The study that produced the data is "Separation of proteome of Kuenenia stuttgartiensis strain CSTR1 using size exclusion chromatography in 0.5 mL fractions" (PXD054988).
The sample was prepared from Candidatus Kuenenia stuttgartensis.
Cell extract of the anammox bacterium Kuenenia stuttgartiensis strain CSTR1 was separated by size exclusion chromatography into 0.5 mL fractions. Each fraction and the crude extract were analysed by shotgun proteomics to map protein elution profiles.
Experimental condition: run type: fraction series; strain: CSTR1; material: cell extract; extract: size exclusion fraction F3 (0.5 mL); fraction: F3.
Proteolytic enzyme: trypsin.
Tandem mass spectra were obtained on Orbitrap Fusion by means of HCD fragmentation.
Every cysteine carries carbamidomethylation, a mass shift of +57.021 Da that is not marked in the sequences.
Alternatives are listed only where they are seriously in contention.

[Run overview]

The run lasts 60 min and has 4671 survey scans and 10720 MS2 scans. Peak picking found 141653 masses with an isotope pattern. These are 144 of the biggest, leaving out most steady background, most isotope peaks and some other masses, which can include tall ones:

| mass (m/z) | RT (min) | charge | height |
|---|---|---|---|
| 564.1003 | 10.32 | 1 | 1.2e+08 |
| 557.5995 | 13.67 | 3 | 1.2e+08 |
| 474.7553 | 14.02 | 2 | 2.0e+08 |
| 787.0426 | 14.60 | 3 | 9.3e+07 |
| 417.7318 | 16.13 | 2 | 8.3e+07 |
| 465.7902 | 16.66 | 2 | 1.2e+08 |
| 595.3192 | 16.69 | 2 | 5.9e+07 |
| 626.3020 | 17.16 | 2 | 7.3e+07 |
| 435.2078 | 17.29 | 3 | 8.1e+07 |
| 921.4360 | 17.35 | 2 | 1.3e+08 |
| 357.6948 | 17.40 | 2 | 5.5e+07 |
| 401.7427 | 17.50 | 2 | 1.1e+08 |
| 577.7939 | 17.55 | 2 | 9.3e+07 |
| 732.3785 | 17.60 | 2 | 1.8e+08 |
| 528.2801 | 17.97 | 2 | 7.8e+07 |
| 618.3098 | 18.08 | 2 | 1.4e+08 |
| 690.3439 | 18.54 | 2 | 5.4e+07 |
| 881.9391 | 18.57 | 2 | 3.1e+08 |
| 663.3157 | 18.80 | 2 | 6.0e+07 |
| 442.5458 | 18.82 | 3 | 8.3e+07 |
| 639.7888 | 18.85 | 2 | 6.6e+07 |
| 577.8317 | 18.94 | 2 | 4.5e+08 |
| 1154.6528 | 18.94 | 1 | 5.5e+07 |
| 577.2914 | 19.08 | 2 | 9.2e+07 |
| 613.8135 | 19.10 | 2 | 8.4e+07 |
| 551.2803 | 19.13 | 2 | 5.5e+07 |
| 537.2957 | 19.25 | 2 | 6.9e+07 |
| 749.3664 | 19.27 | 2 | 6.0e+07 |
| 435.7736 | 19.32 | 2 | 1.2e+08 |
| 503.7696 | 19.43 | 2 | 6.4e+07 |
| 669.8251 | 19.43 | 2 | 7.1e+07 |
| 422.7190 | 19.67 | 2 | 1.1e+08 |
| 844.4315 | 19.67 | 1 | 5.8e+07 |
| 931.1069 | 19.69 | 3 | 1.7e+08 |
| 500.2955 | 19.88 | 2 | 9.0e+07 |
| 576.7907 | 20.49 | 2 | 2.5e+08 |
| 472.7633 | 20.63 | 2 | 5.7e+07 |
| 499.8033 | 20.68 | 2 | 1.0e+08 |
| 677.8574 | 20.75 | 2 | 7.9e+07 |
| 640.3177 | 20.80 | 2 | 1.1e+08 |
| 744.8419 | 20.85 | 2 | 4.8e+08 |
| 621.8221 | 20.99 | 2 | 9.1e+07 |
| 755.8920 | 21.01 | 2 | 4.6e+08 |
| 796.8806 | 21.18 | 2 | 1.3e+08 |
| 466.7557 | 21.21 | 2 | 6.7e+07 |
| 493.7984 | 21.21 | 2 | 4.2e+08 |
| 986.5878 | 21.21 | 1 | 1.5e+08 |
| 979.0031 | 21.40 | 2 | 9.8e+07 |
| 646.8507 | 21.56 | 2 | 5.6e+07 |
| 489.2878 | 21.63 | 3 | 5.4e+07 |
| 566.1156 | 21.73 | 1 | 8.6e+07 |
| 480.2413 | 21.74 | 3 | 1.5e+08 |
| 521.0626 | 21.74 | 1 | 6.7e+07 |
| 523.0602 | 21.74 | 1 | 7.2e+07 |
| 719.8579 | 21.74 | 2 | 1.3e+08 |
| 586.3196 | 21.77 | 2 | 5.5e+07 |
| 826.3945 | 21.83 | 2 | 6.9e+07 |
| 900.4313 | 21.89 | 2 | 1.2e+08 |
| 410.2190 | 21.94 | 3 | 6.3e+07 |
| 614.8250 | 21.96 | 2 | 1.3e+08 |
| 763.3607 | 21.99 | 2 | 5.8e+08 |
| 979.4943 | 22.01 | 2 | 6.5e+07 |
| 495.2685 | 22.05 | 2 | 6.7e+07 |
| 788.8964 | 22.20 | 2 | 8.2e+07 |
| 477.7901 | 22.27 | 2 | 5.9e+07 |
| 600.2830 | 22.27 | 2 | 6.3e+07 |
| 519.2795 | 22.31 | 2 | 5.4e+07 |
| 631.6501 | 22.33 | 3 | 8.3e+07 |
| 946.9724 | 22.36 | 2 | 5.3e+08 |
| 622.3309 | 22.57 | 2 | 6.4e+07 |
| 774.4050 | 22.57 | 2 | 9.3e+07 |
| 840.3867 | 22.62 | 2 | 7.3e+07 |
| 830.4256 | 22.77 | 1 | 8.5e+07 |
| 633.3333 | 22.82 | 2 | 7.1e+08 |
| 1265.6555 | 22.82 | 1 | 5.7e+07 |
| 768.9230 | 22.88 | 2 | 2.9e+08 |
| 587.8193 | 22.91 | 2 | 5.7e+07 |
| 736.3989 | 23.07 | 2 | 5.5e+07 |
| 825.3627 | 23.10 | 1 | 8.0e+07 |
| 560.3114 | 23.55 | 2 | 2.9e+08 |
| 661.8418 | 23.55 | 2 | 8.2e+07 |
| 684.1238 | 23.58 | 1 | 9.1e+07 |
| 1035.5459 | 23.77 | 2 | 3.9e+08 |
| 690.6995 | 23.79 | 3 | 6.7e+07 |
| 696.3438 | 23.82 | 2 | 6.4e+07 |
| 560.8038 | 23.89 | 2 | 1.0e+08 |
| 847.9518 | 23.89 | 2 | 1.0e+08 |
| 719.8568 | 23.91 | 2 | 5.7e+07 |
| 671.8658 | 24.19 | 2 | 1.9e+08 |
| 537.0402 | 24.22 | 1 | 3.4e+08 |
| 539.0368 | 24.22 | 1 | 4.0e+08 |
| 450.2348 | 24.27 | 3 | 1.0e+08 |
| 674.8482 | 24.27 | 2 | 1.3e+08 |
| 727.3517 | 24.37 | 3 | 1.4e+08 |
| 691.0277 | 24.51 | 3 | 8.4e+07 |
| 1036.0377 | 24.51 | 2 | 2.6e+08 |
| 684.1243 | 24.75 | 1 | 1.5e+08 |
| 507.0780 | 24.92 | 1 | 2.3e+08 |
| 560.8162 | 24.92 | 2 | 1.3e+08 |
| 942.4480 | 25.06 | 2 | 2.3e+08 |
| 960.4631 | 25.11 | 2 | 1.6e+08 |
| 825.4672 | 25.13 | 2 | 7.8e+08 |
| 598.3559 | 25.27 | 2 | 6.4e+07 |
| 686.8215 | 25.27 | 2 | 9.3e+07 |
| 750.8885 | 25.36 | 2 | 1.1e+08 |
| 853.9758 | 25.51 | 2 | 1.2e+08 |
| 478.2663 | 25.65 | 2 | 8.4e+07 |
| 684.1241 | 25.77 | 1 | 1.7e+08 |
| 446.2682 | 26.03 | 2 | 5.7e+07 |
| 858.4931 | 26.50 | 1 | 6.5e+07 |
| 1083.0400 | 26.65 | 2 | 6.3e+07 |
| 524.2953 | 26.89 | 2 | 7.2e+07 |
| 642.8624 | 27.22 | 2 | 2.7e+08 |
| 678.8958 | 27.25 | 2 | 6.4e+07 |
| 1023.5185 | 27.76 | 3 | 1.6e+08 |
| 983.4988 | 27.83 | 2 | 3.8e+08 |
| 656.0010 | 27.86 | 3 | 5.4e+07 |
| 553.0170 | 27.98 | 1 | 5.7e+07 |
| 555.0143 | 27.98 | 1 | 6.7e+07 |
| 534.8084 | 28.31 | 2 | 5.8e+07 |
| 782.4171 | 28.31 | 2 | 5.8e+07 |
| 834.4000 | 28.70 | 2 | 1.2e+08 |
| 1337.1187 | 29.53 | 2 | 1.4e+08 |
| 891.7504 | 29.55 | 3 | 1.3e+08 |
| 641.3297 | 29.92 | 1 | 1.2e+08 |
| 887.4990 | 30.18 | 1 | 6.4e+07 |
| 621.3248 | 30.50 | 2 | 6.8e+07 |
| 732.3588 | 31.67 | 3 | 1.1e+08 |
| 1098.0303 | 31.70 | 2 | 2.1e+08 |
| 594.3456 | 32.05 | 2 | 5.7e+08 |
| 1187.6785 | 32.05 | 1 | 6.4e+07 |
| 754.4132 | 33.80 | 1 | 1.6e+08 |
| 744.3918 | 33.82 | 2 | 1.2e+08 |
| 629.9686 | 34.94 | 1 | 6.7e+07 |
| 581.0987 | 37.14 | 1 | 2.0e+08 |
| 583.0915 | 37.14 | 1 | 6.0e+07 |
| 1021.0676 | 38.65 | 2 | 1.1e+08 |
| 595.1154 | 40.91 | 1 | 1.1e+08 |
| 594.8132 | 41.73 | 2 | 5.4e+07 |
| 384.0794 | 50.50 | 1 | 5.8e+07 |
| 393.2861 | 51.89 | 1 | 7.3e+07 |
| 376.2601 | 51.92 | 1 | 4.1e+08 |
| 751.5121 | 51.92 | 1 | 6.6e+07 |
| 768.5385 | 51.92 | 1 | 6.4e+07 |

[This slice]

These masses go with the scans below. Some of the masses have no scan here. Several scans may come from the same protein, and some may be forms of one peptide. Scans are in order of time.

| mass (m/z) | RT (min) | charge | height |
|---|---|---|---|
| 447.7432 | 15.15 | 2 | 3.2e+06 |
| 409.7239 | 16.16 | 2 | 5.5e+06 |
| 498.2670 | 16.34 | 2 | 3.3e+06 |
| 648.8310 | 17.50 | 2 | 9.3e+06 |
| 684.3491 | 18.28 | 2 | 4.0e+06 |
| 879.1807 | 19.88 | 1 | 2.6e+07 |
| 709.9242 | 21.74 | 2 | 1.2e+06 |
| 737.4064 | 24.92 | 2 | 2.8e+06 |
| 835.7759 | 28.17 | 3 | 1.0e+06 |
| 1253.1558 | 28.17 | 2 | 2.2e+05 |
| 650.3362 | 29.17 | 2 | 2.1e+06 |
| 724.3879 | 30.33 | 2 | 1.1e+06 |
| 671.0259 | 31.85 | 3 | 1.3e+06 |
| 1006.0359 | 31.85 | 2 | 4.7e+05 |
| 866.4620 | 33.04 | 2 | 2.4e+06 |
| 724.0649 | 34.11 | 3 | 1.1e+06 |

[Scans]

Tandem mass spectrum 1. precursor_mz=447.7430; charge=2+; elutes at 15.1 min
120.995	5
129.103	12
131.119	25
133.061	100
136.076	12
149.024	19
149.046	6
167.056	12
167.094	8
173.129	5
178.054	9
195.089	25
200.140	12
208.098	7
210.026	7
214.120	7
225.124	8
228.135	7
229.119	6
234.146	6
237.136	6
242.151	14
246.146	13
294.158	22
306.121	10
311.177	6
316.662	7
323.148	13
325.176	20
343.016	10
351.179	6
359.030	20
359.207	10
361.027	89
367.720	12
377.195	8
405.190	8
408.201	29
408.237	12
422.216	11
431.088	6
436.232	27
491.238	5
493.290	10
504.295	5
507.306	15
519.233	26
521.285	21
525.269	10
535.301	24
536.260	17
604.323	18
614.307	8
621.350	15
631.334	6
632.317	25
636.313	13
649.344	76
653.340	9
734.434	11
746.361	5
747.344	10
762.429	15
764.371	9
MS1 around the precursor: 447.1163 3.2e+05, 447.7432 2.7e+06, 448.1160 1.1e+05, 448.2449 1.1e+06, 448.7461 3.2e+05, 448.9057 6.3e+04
Ion assignments: y1 +N (133.061); y2 +I (246.146); y6 (653.340); b2 +LQ (242.151); b4 +GH (436.232); b5 +V (535.301); b6 +N (649.344); b6(2+) (325.176); b7 +I (762.429); y2-H2O (228.135); y2-NH3 (229.119); y6-NH3 (636.313); y7-NH3 (764.371); b2-NH3 (225.124); b6-H2O (631.334); b6-NH3 (632.317); b6-NH3(2+) (316.662); a4 (408.237); a5 (507.306); a6 (621.350); a7 (734.434); int(GHV) (294.158); int(QGH) (323.148); int(HVN) (351.179); int(GHVN) (408.201); int(QGHV) (422.216)
Assignment: LQGHVNIN
Est. probability: 98%
From: Helix-hairpin-helix domain-containing protein (kustc0678, Q1PW28, Kuenenia stuttgartiensis)

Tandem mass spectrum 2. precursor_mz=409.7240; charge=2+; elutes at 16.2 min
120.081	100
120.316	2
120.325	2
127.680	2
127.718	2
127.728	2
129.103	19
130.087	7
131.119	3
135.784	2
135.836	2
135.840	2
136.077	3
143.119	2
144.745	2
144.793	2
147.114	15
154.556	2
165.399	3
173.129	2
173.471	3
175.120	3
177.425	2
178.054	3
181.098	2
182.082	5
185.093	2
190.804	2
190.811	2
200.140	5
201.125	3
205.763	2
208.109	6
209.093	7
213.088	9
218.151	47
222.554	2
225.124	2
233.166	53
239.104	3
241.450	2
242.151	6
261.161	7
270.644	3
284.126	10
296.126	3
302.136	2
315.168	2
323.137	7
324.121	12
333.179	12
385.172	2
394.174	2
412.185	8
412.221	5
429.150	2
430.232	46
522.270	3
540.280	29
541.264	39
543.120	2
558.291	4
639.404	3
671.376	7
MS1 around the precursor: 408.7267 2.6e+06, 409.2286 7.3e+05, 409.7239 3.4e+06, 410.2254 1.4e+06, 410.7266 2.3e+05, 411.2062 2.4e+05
Ion assignments: y1 +K (147.114); y2 +A (218.151); y3 +D (333.179); y4 +P (430.232); y5 +Q (558.291); y6 +L (671.376); b2 +FL (261.161); y1-H2O (129.103); y1-NH3 (130.087); y2-H2O (200.140); y2-NH3 (201.125); y3-H2O (315.168); y4-H2O (412.221); y5-H2O (540.280); y5-NH3 (541.264); y5-H2O(2+) (270.644); a2 (233.166); int(PD-CO) (185.093); int(PD) (213.088); int(LQ) (242.151); int(PDA) (284.126); int(QPDA) (412.185); immonium F (120.081)
Assignment: FLQPDAK
Est. probability: 99%
From: Small ribosomal subunit protein uS7 (rpsG, Q1Q142, Kuenenia stuttgartiensis)

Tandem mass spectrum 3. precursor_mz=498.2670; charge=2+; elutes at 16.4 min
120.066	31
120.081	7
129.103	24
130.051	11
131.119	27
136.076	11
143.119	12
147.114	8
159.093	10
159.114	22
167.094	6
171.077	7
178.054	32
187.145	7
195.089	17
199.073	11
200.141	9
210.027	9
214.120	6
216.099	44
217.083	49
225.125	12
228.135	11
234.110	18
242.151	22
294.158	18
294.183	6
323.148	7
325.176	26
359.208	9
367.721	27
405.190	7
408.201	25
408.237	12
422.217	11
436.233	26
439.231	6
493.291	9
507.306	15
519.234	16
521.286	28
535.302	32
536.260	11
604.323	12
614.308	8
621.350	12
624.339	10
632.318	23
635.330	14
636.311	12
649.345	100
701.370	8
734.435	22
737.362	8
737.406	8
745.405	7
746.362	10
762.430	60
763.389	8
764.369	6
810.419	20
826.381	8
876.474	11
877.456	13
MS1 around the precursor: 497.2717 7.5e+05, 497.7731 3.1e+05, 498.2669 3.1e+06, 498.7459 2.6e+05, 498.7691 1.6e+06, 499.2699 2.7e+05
Compared with scan 1, the neutral mass is about 101.05 Da heavier. Recurring here: that scan's b2, b4, b5, b6, b6(2+) and b7. Shifted by that mass: that scan's y1 to 234.110 (y2 here).
Ion assignments: y1 +T (120.066); y2 +N (234.110); b2 +LQ (242.151); b4 +GH (436.233); b5 +V (535.302); b6 +N (649.345); b6(2+) (325.176); b7 +I (762.430); b8 +N (876.474); y2-H2O (216.099); y2-NH3 (217.083); y7-NH3 (737.362); b2-NH3 (225.125); b6-NH3 (632.318); b7-NH3 (745.405); a4 (408.237); a5 (507.306); a6 (621.350); a7 (734.435); int(GH-CO) (167.094); int(GH) (195.089); int(NI-CO) (200.141); int(VN) (214.120); int(NI) (228.135); int(GHV) (294.158); int(QGH) (323.148); int(GHVN) (408.201); int(QGHV) (422.217)
Assignment: LQGHVNINT
Est. probability: 99%
From: Helix-hairpin-helix domain-containing protein (kustc0678, Q1PW28, Kuenenia stuttgartiensis)

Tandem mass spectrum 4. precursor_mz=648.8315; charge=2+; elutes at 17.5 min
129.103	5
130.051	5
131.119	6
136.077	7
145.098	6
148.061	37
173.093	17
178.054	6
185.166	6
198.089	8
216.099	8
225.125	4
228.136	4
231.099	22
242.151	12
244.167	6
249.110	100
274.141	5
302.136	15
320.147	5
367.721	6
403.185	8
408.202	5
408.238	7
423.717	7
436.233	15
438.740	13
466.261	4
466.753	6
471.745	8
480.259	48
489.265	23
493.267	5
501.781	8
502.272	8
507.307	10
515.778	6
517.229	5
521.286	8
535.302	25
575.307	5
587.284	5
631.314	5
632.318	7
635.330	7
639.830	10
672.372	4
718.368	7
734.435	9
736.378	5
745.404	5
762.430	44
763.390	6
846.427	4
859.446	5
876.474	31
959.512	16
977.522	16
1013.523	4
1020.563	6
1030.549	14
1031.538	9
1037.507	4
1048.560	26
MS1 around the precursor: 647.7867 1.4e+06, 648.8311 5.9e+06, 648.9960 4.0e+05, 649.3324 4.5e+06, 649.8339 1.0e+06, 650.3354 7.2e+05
Compared with scan 3, this peptide measures about 301.13 Da heavier. Shared peaks include that scan's b2, b4, b5, b7 and b8.
Ion assignments: y1 +E (148.061); y2 +T (249.110); y3 +A (320.147); b2 +LQ (242.151); b4 +GH (436.233); b5 +V (535.302); b7 +NI (762.430); b8 +N (876.474); b8(2+) (438.740); b9 +T (977.522); b9(2+) (489.265); b10 +A (1048.560); b11(2+) +T (575.307); y1-H2O (130.051); y2-H2O (231.099); y3-H2O (302.136); y4-H2O (403.185); y5-H2O (517.229); y10-H2O (1037.507); b2-NH3 (225.125); b6-NH3 (632.318); b7-NH3 (745.404); b8-NH3 (859.446); b9-H2O (959.512); b9-H2O(2+) (480.259); b10-H2O (1030.549); b10-NH3 (1031.538); b10-H2O(2+) (515.778); a4 (408.238); a5 (507.307); a7 (734.435); a10 (1020.563); p-H2O(2+) (639.830); int(TA-CO) (145.098); int(TA) (173.093); int(NT-H2O) (198.089); int(NT) (216.099); int(NI) (228.136); int(TAT) (274.141); int(GHVN) (408.202)
Assignment: LQGHVNINTATE
Est. probability: 99%
From: Helix-hairpin-helix domain-containing protein (kustc0678, Q1PW28, Kuenenia stuttgartiensis)

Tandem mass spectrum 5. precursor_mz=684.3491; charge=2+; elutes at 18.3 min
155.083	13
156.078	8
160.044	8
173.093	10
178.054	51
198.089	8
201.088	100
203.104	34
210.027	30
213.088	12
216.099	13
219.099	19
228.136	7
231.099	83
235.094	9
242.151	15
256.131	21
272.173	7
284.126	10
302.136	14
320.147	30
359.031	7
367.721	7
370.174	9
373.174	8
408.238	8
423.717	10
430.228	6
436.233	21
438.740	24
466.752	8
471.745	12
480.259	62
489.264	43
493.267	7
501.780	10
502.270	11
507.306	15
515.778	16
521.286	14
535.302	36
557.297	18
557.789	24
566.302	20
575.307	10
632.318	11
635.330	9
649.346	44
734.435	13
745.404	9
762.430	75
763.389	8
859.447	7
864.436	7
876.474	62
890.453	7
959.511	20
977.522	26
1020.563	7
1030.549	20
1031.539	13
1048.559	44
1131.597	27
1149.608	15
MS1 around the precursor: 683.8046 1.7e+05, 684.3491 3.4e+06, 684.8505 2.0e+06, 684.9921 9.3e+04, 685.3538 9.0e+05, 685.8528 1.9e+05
Against scan 4, this peptide measures about 71.04 Da heavier. The peaks in common include that scan's b5, b7, b8, b8(2+), b9, b9(2+), b10 and b11(2+). Moved by the same mass: that scan's y1 to 219.099 (y2 here), y2 to 320.147 (y3 here).
Ion assignments: y2 +EA (219.099); y3 +T (320.147); b2 +LQ (242.151); b4 +GH (436.233); b5 +V (535.302); b6 +N (649.346); b7 +I (762.430); b8 +N (876.474); b8(2+) (438.740); b9 +T (977.522); b9(2+) (489.264); b10 +A (1048.559); b11 +T (1149.608); b11(2+) (575.307); y2-H2O (201.088); y3-H2O (302.136); y4-H2O (373.174); b6-NH3 (632.318); b7-NH3 (745.404); b8-NH3 (859.447); b8-NH3(2+) (430.228); b9-H2O (959.511); b9-H2O(2+) (480.259); b10-H2O (1030.549); b10-NH3 (1031.539); b10-H2O(2+) (515.778); b11-H2O (1131.597); b11-H2O(2+) (566.302); a4 (408.238); a5 (507.306); a7 (734.435); a10 (1020.563); int(TA-H2O) (155.083); int(TA) (173.093); int(NT-H2O) (198.089); int(TE-CO) (203.104); int(TE-H2O) (213.088); int(NT) (216.099); int(NI) (228.136); int(TE) (231.099)
Assignment: LQGHVNINTATEA
Est. probability: 99%
From: Helix-hairpin-helix domain-containing protein (kustc0678, Q1PW28, Kuenenia stuttgartiensis)

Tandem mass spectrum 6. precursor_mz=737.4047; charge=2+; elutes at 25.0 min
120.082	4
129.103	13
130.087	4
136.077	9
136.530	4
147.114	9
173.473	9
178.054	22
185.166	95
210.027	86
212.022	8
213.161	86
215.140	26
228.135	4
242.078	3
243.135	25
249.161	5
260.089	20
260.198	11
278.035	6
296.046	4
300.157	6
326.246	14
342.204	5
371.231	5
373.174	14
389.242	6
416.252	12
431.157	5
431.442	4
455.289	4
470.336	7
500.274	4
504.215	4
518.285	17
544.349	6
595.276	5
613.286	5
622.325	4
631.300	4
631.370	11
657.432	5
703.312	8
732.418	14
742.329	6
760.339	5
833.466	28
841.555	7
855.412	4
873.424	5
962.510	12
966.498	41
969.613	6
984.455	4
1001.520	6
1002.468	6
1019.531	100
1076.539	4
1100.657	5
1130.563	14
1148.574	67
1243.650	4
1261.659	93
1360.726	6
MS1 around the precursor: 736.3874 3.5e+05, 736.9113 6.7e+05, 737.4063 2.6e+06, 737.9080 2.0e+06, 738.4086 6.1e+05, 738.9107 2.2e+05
Ion assignments: y1 +K (147.114); y2 +I (260.198); y3 +E (389.242); y4 +E (518.285); y5 +I (631.370); y6 +T (732.418); y7 +T (833.466); y8 +E (962.510); y9 +G (1019.531); y10 +E (1148.574); y11 +L (1261.659); y12 +V (1360.726); b2 +IV (213.161); b3 +L (326.246); b4 +E (455.289); y1-H2O (129.103); y1-NH3 (130.087); y3-H2O (371.231); y4-H2O (500.274); y9-H2O (1001.520); y10-H2O (1130.563); y11-H2O (1243.650); y11-H2O(2+) (622.325); a2 (185.166); int(TI) (215.140); int(LE) (243.135); int(LEG) (300.157); int(VLE) (342.204)
Assignment: IVLEGETTIEEIK
Est. probability: 99%
From: Helix-hairpin-helix domain-containing protein (kustc0678, Q1PW28, Kuenenia stuttgartiensis)

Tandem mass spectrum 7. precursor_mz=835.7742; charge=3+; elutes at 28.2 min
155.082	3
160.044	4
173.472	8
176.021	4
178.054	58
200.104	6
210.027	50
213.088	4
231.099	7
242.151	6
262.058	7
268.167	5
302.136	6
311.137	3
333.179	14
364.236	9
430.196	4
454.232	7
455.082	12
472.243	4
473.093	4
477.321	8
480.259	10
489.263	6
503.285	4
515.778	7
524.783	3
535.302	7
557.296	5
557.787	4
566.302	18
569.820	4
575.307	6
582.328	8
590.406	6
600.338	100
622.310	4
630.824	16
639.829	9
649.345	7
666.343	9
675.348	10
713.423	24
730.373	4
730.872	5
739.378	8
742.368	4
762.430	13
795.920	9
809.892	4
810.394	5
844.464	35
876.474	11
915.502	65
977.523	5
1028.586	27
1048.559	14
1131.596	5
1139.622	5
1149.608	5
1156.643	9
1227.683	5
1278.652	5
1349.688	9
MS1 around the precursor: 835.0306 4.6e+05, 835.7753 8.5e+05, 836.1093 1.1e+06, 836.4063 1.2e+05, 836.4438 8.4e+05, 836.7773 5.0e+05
Compared with scan 5, this peptide measures about 1137.62 Da heavier. Shared peaks include scan 5's b6, b7, b8, b9, b9(2+), b10, b11 and b11(2+).
Ion assignments: y3 +GEK (333.179); y5 +GI (503.285); y6 +P (600.338); y7 +L (713.423); y8 +M (844.464); y9 +A (915.502); y10 +L (1028.586); y11 +Q (1156.643); y12 +A (1227.683); b2 +LQ (242.151); b5 +GHV (535.302); b6 +N (649.345); b7 +I (762.430); b8 +N (876.474); b9 +T (977.523); b9(2+) (489.263); b10 +A (1048.559); b10(2+) (524.783); b11 +T (1149.608); b11(2+) (575.307); b12 +E (1278.652); b12(2+) (639.829); b13 +A (1349.688); b13(2+) (675.348); b14(2+) +Q (739.378); b15(2+) +L (795.920); y6-H2O (582.328); y11-NH3 (1139.622); y11-H2O(2+) (569.820); b9-H2O(2+) (480.259); b10-H2O(2+) (515.778); b11-H2O (1131.596); b11-H2O(2+) (566.302); b12-H2O(2+) (630.824); b13-H2O(2+) (666.343); b14-H2O(2+) (730.373); int(PG) (155.082); int(AQ) (200.104); int(TE-H2O) (213.088); int(TE) (231.099); int(LPG) (268.167); int(ATE) (302.136); int(TEAQ) (430.196); int(PGIGE) (454.232); b14-H2O(2+)+i (730.872)
Assignment: LQGHVNINTATEAQLAMLPGIGEK
Est. probability: 99%
From: Helix-hairpin-helix domain-containing protein (kustc0678, Q1PW28, Kuenenia stuttgartiensis)

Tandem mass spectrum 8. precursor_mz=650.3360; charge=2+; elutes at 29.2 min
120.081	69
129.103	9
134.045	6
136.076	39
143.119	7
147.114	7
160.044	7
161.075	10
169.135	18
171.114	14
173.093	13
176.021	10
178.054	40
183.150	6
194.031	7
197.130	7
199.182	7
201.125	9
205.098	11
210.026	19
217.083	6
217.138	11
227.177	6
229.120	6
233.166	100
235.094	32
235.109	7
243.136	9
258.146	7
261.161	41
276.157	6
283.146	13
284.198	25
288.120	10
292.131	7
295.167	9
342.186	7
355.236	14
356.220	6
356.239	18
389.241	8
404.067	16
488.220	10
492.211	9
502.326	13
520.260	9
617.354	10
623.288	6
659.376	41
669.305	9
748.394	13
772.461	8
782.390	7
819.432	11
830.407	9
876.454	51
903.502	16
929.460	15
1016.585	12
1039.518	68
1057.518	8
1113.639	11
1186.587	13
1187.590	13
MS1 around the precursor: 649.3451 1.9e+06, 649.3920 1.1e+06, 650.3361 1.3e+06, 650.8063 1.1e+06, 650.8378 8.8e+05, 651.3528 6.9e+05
Ion assignments: y1 +K (147.114); y2 +E (276.157); y3 +I (389.241); y4 +L (502.326); y5 +D (617.354); y6 +M (748.394); y7 +A (819.432); y8 +G (876.454); y9 +Y (1039.518); y9(2+) (520.260); y10 +F (1186.587); b2 +IF (261.161); y1-H2O (129.103); y2-H2O (258.146); a2 (233.166); int(LI-CO) (199.182); int(DL-CO) (201.125); int(LI) (227.177); int(DL) (229.120); int(IE) (243.136); int(YGA) (292.131); int(LIE) (356.220); immonium F (120.081); immonium Y (136.076); y10+i (1187.590)
Assignment: IFYGAMDLIEK
Est. probability: 99%
From: Small ribosomal subunit protein uS7 (rpsG, Q1Q142, Kuenenia stuttgartiensis)

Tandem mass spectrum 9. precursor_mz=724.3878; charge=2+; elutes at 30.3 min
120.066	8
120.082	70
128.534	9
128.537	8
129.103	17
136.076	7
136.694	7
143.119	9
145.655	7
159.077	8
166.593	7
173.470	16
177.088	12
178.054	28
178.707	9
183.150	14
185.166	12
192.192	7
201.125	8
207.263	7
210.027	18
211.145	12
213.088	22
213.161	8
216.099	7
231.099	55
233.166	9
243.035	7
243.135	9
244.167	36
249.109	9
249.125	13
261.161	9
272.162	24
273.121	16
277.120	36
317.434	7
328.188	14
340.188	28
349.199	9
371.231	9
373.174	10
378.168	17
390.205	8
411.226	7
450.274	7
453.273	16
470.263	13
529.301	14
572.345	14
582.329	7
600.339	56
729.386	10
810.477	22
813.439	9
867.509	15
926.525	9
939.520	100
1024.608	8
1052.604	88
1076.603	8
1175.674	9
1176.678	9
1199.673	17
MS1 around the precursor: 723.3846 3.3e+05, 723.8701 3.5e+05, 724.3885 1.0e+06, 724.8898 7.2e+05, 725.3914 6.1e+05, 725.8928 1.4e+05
Ion assignments: y1 +T (120.066); y2 +E (249.109); b5 (529.301); b6 +A (600.339); b7(2+) +P (349.199); b8 +I (810.477); b9 +E (939.520); b9(2+) (470.263); b10 +L (1052.604); b11 +F (1199.673); y2-H2O (231.099); y3-H2O (378.168); b2-NH3 (211.145); b6-H2O (582.329); a6 (572.345); a10 (1024.608); int(LF-CO) (233.166); int(IE) (243.135); int(FE-CO) (249.125); int(LF) (261.161); int(FE) (277.120); int(PIE) (340.188); int(SDVA) (373.174); int(ELF) (390.205); int(APIE) (411.226); int(PIEL) (453.273); int(PIELFE) (729.386); immonium F (120.082)
Assignment: KVSDVAPIELFET
Est. probability: 99%
From: Small ribosomal subunit protein uS7 (rpsG, Q1Q142, Kuenenia stuttgartiensis)

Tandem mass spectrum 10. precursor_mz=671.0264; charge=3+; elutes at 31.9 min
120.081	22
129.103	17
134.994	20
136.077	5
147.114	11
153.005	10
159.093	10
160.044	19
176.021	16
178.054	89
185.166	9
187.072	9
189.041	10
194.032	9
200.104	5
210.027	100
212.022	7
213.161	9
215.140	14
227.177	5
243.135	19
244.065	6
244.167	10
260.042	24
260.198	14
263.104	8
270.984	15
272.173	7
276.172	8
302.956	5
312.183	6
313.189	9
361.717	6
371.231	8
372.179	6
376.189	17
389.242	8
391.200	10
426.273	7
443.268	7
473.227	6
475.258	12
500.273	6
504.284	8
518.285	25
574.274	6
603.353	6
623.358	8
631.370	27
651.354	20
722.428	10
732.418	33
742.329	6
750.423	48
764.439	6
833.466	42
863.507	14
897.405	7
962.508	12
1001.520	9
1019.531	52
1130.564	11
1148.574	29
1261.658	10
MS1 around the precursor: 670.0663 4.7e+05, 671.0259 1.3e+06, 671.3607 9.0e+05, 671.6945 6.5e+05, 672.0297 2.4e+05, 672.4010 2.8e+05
Relative to scan 6, this peptide measures about 537.26 Da heavier. The peaks in common include that scan's y4, y5, y6, y7, y8, y9, y10 and y11. Shifted by that mass: scan 6's b2 to 750.423 (b6 here), b3 to 863.507 (b7 here).
Ion assignments: y1 +K (147.114); y2 +I (260.198); y3 +E (389.242); y4 +E (518.285); y5 +I (631.370); y6 +T (732.418); y7 +T (833.466); y8 +E (962.508); y9 +G (1019.531); y10 +E (1148.574); y11 +L (1261.658); b2 +FK (276.172); b3 +D (391.200); b5 +FI (651.354); b6 +V (750.423); b7 +L (863.507); y1-H2O (129.103); y3-H2O (371.231); y4-H2O (500.273); y9-H2O (1001.520); y10-H2O (1130.564); a5 (623.358); a6 (722.428); int(IV-CO) (185.166); int(EG) (187.072); int(IV) (213.161); int(TI) (215.140); int(LE) (243.135); int(DF) (263.104); int(IEE) (372.179); int(DFI) (376.189); int(TIEE) (473.227); int(DFIV) (475.258); int(KDFI) (504.284); immonium F (120.081)
Assignment: FKDFIVLEGETTIEEIK
Est. probability: 99%
From: Helix-hairpin-helix domain-containing protein (kustc0678, Q1PW28, Kuenenia stuttgartiensis)

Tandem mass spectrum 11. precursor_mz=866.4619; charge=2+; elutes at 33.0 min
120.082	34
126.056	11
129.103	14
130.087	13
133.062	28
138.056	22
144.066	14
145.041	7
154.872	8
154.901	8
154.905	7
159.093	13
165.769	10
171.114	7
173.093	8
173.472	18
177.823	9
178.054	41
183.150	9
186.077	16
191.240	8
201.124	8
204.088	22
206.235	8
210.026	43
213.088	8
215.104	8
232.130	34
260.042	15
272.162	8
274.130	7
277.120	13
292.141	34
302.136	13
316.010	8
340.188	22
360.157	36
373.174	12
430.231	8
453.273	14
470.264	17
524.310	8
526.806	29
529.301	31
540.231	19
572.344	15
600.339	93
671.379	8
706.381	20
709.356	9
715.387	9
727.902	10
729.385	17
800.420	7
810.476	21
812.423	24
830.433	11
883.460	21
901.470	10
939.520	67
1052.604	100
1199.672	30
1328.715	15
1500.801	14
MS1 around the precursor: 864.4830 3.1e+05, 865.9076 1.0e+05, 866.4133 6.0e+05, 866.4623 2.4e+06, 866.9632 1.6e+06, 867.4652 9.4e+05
Compared with scan 9, the neutral mass is about 284.15 Da heavier. Shared peaks include that scan's b5, b6, b8, b9, b9(2+), b10 and b11.
Ion assignments: y1 +N (133.062); y2 +V (232.130); b4 (430.231); b5 +V (529.301); b6 +A (600.339); b8 +PI (810.476); b9 +E (939.520); b9(2+) (470.264); b10 +L (1052.604); b10(2+) (526.806); b11 +F (1199.672); b12 +E (1328.715); b13(2+) +T (715.387); b14 +A (1500.801); y2-NH3 (215.104); b13-H2O(2+) (706.381); a6 (572.344); int(VA) (171.114); int(TA) (173.093); int(TAV) (272.162); int(FE) (277.120); int(VSD) (302.136); int(PIE) (340.188); int(SDVA) (373.174); int(PIEL) (453.273); int(PIELFE) (729.385); immonium F (120.082)
Assignment: KVSDVAPIELFETAVN
Est. probability: 99%
From: Small ribosomal subunit protein uS7 (rpsG, Q1Q142, Kuenenia stuttgartiensis)

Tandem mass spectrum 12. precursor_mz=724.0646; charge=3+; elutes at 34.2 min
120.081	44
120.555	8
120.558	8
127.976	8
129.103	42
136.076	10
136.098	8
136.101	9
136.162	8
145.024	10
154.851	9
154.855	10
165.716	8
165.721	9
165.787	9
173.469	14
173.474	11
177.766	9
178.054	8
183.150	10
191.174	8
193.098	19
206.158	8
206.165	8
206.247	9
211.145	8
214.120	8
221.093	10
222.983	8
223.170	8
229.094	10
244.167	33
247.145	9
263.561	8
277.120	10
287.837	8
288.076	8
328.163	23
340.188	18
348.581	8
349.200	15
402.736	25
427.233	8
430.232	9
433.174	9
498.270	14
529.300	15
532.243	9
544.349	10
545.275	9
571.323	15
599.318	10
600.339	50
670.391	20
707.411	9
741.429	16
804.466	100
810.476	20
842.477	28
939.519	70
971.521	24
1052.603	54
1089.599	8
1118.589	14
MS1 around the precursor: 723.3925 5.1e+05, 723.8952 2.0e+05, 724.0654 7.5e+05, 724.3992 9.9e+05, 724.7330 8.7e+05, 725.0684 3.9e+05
Compared with scan 11, the neutral mass is about 438.26 Da heavier. Recurring here: scan 11's b4, b5, b6, b8, b9 and b10. Moved by the same mass: scan 11's y1 to 571.323 (y5 here), y2 to 670.391 (y6 here).
Ion assignments: y2 +KP (244.167); y5 +NNV (571.323); y6 +V (670.391); y7 +A (741.429); y8 +T (842.477); y9 +E (971.521); y10 +F (1118.589); b4 (430.232); b5 +V (529.300); b6 +A (600.339); b7(2+) +P (349.200); b8 +I (810.476); b9 +E (939.519); b10 +L (1052.603); b2-NH3 (211.145); int(VN) (214.120); int(NN) (229.094); int(FE) (277.120); int(VNN) (328.163); int(PIE) (340.188); int(VNNV) (427.233); immonium F (120.081)
Assignment: KVSDVAPIELFETAVNNVKP
Est. probability: 99%
From: Small ribosomal subunit protein uS7 (rpsG, Q1Q142, Kuenenia stuttgartiensis)

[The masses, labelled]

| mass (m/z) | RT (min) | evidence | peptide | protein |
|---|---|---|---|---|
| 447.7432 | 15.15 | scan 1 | LQGHVNIN | Helix-hairpin-helix domain-containing protein (Q1PW28) |
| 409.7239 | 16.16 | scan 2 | FLQPDAK | rpsG |
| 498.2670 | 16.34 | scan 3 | LQGHVNINT | Helix-hairpin-helix domain-containing protein (Q1PW28) |
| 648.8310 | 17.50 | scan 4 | LQGHVNINTATE | Helix-hairpin-helix domain-containing protein (Q1PW28) |
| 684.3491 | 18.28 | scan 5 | LQGHVNINTATEA | Helix-hairpin-helix domain-containing protein (Q1PW28) |
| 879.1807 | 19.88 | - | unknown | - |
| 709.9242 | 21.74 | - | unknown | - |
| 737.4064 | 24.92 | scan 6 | IVLEGETTIEEIK | Helix-hairpin-helix domain-containing protein (Q1PW28) |
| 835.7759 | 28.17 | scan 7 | LQGHVNINTATEAQLAMLPGIGEK | Helix-hairpin-helix domain-containing protein (Q1PW28) |
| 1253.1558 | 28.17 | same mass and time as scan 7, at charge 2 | LQGHVNINTATEAQLAMLPGIGEK | Helix-hairpin-helix domain-containing protein (Q1PW28) |
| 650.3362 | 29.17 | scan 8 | IFYGAMDLIEK | rpsG |
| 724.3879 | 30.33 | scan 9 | KVSDVAPIELFET | rpsG |
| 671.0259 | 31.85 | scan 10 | FKDFIVLEGETTIEEIK | Helix-hairpin-helix domain-containing protein (Q1PW28) |
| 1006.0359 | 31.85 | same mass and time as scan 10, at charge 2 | FKDFIVLEGETTIEEIK | Helix-hairpin-helix domain-containing protein (Q1PW28) |
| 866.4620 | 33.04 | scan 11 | KVSDVAPIELFETAVN | rpsG |
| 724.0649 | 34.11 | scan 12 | KVSDVAPIELFETAVNNVKP | rpsG |

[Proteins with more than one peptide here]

- Scans 1, 3, 4, 5, 6, 7 and 10: 7 peptides of Helix-hairpin-helix domain-containing protein (kustc0678, Q1PW28, Kuenenia stuttgartiensis). These scans cover residues 35-58 and 93-109 of its 112 residues.
- Scans 2, 8, 9, 11 and 12: 5 peptides of Small ribosomal subunit protein uS7 (rpsG, Q1Q142, Kuenenia stuttgartiensis). These scans cover residues 11-17 and 42-72 of its 160 residues.